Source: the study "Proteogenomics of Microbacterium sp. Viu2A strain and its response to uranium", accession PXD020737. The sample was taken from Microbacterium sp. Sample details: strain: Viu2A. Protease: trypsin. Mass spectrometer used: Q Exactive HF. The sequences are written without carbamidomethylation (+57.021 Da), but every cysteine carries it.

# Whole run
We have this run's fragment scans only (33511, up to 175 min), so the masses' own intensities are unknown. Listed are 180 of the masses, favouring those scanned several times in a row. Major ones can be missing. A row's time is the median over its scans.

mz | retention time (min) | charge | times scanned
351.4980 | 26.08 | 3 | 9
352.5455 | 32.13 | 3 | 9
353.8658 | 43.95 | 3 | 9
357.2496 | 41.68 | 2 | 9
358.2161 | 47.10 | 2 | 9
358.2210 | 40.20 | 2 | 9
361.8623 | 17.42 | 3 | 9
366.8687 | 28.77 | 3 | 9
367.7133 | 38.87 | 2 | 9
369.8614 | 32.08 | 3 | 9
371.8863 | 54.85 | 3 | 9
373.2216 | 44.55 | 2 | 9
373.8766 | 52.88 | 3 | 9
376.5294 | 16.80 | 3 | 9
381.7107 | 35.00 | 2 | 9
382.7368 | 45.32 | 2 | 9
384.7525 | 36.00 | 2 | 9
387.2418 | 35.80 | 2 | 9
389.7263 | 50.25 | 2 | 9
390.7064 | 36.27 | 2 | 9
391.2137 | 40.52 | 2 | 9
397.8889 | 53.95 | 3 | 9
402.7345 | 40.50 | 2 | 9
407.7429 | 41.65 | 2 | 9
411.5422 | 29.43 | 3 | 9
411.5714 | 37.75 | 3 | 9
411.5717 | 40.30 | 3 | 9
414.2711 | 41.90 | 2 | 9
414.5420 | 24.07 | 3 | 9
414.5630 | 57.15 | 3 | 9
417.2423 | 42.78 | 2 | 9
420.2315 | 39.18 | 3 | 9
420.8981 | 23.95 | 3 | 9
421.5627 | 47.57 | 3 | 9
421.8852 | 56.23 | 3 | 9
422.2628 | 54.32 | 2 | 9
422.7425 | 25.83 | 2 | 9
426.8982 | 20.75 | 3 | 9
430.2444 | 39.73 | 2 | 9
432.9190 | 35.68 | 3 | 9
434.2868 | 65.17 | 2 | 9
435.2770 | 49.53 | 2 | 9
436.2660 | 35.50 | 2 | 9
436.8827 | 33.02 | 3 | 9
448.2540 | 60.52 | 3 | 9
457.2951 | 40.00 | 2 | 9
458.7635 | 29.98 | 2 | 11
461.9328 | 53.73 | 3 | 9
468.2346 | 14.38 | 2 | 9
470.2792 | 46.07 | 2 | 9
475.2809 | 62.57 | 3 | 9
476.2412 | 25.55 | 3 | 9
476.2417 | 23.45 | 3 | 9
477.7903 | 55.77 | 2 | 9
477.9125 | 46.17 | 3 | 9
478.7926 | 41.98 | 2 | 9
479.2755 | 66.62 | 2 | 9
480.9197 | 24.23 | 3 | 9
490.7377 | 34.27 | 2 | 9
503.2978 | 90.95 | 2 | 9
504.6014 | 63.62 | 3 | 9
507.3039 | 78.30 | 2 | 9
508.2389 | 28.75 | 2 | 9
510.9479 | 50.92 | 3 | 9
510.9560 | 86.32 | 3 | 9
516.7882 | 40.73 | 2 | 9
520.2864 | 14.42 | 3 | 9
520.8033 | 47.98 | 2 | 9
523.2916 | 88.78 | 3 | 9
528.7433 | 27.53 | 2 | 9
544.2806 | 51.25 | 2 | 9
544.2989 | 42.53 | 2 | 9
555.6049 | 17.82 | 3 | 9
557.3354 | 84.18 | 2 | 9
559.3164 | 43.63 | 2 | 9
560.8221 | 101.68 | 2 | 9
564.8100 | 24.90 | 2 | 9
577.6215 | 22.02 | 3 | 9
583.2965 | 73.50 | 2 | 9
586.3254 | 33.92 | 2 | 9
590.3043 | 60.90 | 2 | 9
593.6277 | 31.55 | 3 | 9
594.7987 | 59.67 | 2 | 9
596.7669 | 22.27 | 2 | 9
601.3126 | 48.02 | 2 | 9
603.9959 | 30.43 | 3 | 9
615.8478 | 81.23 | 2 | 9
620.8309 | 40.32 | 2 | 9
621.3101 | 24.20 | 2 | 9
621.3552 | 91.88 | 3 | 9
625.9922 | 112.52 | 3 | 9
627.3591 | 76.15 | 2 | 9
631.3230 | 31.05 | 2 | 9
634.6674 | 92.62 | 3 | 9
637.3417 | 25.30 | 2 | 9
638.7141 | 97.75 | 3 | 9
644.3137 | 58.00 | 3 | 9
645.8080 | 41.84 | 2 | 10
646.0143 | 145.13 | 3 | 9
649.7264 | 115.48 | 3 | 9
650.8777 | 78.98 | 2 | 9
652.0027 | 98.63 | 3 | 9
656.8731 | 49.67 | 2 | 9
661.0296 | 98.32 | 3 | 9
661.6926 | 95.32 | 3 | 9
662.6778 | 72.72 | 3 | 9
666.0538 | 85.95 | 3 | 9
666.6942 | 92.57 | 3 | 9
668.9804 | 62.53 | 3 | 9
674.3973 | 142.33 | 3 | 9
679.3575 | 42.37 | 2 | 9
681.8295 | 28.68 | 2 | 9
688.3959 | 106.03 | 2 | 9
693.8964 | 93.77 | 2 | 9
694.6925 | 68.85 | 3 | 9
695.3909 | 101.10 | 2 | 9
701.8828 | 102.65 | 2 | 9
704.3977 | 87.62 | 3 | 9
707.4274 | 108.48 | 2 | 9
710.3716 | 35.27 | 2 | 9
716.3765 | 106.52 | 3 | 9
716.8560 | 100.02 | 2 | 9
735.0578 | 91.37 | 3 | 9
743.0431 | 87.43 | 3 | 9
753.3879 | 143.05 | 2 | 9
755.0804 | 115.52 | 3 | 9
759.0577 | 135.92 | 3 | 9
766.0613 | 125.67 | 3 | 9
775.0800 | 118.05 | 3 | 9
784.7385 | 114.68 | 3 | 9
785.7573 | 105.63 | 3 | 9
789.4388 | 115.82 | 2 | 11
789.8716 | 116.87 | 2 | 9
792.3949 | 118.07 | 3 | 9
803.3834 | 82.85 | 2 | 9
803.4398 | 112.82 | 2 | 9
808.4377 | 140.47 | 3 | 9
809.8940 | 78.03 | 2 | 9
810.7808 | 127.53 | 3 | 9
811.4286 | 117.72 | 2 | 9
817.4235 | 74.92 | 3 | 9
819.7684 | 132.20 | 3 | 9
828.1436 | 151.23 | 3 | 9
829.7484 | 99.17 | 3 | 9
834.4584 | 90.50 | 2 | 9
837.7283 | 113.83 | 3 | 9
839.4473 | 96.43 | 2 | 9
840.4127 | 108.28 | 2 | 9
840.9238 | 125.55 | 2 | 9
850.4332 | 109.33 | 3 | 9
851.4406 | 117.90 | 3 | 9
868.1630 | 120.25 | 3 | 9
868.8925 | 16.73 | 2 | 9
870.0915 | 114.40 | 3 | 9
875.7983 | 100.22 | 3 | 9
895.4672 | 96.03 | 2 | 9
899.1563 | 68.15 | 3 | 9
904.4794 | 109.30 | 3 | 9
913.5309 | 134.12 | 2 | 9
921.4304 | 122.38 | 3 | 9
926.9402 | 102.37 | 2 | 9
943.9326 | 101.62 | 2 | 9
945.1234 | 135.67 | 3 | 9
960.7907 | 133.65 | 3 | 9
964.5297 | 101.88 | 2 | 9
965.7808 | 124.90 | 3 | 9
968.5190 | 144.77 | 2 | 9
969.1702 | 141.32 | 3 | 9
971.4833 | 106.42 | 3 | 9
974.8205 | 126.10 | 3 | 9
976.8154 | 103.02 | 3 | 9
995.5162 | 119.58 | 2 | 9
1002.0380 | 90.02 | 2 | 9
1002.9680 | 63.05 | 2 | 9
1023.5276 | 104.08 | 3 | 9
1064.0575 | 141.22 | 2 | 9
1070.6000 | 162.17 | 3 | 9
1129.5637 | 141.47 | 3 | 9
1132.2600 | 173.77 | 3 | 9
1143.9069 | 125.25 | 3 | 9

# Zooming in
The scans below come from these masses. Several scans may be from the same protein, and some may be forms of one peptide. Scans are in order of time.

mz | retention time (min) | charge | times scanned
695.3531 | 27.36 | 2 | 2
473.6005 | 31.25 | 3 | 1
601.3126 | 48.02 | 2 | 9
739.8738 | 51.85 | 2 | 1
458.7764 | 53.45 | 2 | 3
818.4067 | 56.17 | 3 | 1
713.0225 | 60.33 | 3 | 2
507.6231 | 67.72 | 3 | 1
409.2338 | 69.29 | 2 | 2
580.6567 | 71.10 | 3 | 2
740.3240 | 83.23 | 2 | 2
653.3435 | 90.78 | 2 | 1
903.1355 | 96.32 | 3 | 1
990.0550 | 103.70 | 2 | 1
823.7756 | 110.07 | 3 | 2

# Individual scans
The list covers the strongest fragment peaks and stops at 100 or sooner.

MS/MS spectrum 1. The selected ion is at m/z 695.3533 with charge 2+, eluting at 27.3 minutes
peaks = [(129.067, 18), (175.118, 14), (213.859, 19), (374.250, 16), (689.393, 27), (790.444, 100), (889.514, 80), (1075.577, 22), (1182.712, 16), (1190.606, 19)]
Fragment annotation: y7 at 790.444; y8 at 889.514; y6 at 689.393; y10 at 1075.577; y11 at 1190.606; b2 at 129.067; y3 at 374.250; y1 at 175.118
Ranking:
1) GAADGEVTSIDAKR 99%

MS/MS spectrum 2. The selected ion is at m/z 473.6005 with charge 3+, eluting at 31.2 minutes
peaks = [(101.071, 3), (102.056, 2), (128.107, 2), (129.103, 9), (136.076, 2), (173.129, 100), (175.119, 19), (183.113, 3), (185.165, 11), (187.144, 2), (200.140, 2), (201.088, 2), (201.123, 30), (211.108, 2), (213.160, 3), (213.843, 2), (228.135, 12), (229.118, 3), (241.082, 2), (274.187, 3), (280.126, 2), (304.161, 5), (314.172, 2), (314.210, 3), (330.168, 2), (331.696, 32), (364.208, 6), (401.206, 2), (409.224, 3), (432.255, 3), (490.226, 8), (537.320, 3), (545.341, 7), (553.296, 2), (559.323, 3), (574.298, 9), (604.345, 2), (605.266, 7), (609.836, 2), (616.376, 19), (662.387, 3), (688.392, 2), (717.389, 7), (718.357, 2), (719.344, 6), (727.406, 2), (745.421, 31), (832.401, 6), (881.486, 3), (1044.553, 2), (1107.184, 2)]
Fragment annotation: a2 at 173.129; y5++ at 331.696; b2 at 201.123; y1 at 175.119; internal-VQ at 228.135; internal-LV-CO at 185.165; Imm-Q at 101.071; b2-H2O at 183.113; y5 at 662.387; internal-LV at 213.160; b3 at 314.210; y3 at 409.224; y10++ at 609.836; y9++ at 553.296; internal-VQ-CO at 200.140
Ranking:
1) SILVQTDPRPHR 90%

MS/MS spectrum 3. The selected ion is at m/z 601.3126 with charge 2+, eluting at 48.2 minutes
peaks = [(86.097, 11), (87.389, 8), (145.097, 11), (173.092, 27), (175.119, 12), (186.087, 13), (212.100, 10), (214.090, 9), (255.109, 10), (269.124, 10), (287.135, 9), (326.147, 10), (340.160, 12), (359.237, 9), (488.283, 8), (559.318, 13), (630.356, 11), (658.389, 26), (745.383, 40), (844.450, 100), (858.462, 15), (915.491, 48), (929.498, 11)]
Fragment annotation: y8 at 844.450; y9 at 915.491; internal-AT at 173.092; y6 at 658.389; y5 at 559.318; b3 at 186.087; y1 at 175.119; b5-H2O at 340.160; Imm-L/I at 86.097; internal-AT-CO at 145.097; b4-H2O at 269.124; y3 at 359.237; b4 at 287.135; y4 at 488.283
Ranking:
1) GGATAGEVAELAR 99%

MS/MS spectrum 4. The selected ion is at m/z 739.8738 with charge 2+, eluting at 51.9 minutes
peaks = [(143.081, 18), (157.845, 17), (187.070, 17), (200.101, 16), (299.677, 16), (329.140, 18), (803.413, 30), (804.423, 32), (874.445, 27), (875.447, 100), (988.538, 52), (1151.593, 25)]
Fragment annotation: y7 at 803.413; y8 at 874.445; b4 at 329.140; b2 at 143.081; b3 at 200.101
Ranking:
1) AAGEYLAGHTSFVR 90%

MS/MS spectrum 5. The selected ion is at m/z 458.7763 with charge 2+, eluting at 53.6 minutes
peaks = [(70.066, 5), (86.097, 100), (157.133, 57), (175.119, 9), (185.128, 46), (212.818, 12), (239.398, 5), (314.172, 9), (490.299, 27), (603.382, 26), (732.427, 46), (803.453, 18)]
Fragment annotation: Imm-L/I at 86.097; a2 at 157.133; b2 at 185.128; y6 at 732.427; y4 at 490.299; y5 at 603.382; y7 at 803.453; b3 at 314.172; y1 at 175.119
Ranking:
1) LAELTTLR 99%

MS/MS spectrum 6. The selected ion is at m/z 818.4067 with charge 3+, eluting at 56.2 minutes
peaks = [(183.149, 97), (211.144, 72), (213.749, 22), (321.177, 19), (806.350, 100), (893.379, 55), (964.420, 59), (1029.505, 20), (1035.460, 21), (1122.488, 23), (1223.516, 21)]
Fragment annotation: y8 at 806.350; internal-PL-CO at 183.149; internal-PL at 211.144; y10 at 964.420; y9 at 893.379; y12 at 1122.488; y11 at 1035.460; y3 at 321.177
Ranking:
1) SVPLPEKAPDPVTSAASPDSADSSK 90%

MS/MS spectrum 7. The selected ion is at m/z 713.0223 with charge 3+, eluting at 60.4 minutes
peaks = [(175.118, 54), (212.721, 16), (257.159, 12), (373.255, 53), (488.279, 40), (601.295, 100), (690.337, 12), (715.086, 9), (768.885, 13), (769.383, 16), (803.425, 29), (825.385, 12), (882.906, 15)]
Fragment annotation: b5 at 601.295; y1 at 175.118; y3 at 373.255; y4 at 488.279; y7 at 803.425; y13++ 13C at 769.383; b15++ at 882.906; y13++ at 768.885; y6 at 690.337; y2-NH3 at 257.159; b14++ at 825.385
Ranking:
1) ITRDDERTEFALSDDVVR 90%

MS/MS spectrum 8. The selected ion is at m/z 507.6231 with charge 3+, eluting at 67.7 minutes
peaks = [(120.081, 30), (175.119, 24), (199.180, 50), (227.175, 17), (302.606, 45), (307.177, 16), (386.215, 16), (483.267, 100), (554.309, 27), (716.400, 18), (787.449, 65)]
Fragment annotation: y5 at 483.267; y6 at 554.309; y1 at 175.119; y4 at 386.215
Ranking:
1) LGVVGGAGGSLVAPGGPR 60%

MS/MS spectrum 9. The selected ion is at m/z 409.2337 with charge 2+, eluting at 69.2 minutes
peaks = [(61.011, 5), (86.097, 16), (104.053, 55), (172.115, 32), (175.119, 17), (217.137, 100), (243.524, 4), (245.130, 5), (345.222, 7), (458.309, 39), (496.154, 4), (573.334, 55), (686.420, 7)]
Fragment annotation: a2 at 217.137; y5 at 573.334; Imm-M at 104.053; y4 at 458.309; y1 at 175.119; Imm-L/I at 86.097; y3 at 345.222; y6 at 686.420; b2 at 245.130
Ranking:
1) MIDLGLR 50%
2) MIDIGIR 50%

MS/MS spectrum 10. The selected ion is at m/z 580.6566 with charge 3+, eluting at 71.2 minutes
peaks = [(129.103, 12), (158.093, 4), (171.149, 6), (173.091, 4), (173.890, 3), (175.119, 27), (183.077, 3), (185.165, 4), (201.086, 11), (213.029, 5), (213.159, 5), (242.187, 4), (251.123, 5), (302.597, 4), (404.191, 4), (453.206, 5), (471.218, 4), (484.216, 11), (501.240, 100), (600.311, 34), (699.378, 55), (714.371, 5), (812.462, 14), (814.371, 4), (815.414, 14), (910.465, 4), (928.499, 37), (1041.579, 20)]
Fragment annotation: y4 at 501.240; y6 at 699.378; b8 at 928.499; y5 at 600.311; y1 at 175.119; b9 at 1041.579; y7 at 812.462; b7 at 815.414; y4-NH3 at 484.216; y4++ at 251.123; internal-IV at 213.159; b6 at 714.371; internal-IV-CO at 185.165; y3 at 404.191; b2 at 242.187; y1-NH3 at 158.093
Ranking:
1) LKEEVDTLIVVPNDR 99%

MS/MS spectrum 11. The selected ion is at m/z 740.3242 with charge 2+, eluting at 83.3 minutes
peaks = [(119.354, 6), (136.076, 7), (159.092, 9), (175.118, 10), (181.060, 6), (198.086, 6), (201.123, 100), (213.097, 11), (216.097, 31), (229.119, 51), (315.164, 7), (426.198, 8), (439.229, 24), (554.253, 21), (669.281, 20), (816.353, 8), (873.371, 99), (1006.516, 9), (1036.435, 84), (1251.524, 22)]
Fragment annotation: a2 at 201.123; y7 at 873.371; y8 at 1036.435; b2 at 229.119; internal-SQ at 216.097; y3 at 439.229; y10 at 1251.524; y4 at 554.253; y5 at 669.281; y1 at 175.118; y6 at 816.353; b4-H2O at 426.198; Imm-Y at 136.076; internal-SQ-H2O at 198.086
Ranking:
1) DLSQYGFDDYTR 99%

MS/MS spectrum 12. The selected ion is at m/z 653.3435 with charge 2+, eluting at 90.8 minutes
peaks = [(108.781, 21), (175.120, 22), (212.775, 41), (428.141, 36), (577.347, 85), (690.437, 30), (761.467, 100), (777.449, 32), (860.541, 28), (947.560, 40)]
Fragment annotation: y7 at 761.467; y5 at 577.347; y9 at 947.560; b4-H2O at 428.141; y6 at 690.437; y8 at 860.541; y1 at 175.120
Ranking:
1) DDQSVALGVFVR 99%

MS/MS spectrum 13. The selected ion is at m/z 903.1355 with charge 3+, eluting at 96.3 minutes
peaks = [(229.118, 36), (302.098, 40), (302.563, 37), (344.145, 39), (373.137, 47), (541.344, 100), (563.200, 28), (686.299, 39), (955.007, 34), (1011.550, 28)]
Fragment annotation: y5 at 541.344; internal-DDAA at 373.137; internal-DDA at 302.098; b7 at 686.299; b3 at 344.145; b2 at 229.118; y18++ at 955.007; y19++ at 1011.550
Ranking:
1) IDDAAEALIIEGTGQRPETADLVGPR 60%

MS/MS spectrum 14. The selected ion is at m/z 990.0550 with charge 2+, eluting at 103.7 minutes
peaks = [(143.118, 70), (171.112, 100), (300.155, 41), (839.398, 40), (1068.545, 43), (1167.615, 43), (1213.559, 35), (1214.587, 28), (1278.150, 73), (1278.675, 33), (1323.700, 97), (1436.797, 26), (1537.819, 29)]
Fragment annotation: internal-IG at 171.112; y12 at 1323.700; internal-IG-CO at 143.118; y9 at 1068.545; y10 at 1167.615; y7 at 839.398; y14 at 1537.819; y13 at 1436.797
Ranking:
1) SIGALTIGVVTKPFSFEGR 90%

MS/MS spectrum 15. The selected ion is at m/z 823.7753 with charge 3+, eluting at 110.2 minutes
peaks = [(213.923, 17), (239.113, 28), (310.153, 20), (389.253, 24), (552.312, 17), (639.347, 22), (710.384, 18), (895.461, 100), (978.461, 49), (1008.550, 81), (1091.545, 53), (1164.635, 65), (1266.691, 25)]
Fragment annotation: y8 at 895.461; y9 at 1008.550; y11 at 1164.635; b11 at 1091.545; b10 at 978.461; b2 at 239.113; y3 at 389.253; y5 at 639.347; b3 at 310.153; y6 at 710.384; y4 at 552.312
Ranking:
1) THAPAESNIGLLTGVLANASYTIR 90%

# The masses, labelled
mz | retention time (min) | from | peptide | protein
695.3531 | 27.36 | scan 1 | GAADGEVTSIDAKR | PepSY domain-containing protein (A0AAJ6AN71)
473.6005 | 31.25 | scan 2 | SILVQTDPRPHR | pepN
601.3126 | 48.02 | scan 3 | GGATAGEVAELAR | murB
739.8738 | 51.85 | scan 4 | AAGEYLAGHTSFVR | betB
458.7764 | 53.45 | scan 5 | LAELTTLR | murB
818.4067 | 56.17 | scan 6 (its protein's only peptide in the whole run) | SVPLPEKAPDPVTSAASPDSADSSK | ABC transmembrane type-1 domain-containing protein (A0A4Y4B4D0) (rests on one peptide)
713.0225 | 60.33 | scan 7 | ITRDDERTEFALSDDVVR | FHA domain-containing protein (A0AAJ5VA24)
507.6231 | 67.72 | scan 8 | LGVVGGAGGSLVAPGGPR (uncertain) | NAD(P)H-binding protein (A0AAJ5V9B4), if the peptide is right
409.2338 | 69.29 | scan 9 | MIDLGLR (I or L uncertain) | ftsZ
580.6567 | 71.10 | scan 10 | LKEEVDTLIVVPNDR | ftsZ
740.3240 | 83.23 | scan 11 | DLSQYGFDDYTR | betB
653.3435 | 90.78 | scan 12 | DDQSVALGVFVR | pepN
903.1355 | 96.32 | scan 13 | IDDAAEALIIEGTGQRPETADLVGPR (uncertain) | Glycosyl/glycerophosphate transferase (A0A4Y4B5B2), if the peptide is right
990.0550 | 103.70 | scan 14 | SIGALTIGVVTKPFSFEGR | ftsZ
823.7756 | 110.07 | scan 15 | THAPAESNIGLLTGVLANASYTIR | pepN

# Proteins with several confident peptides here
- Scans 2, 12 and 15: 3 peptides of Aminopeptidase N (pepN, A0AAD3X676, Microbacterium maritypicum). These scans cover residues 207-218, 465-476 and 576-599 of its 829 residues.
- Scans 3 and 5: 2 peptides of UDP-N-acetylenolpyruvoylglucosamine reductase (murB, A0AAD3X5M5, Microbacterium maritypicum). These scans cover residues 9-16 and 340-352 of its 377 residues.
- Scans 4 and 11: 2 peptides of Gamma-aminobutyraldehyde dehydrogenase (betB, A0A4Y4B6E3, Microbacterium maritypicum). These scans cover residues 132-145 and 463-474 of its 483 residues.
- Scans 9, 10 and 14: 3 peptides of Cell division protein FtsZ (ftsZ, A0ACD4BA80, Microbacterium maritypicum). These scans cover residues 27-33, 120-138 and 151-165 of its 380 residues.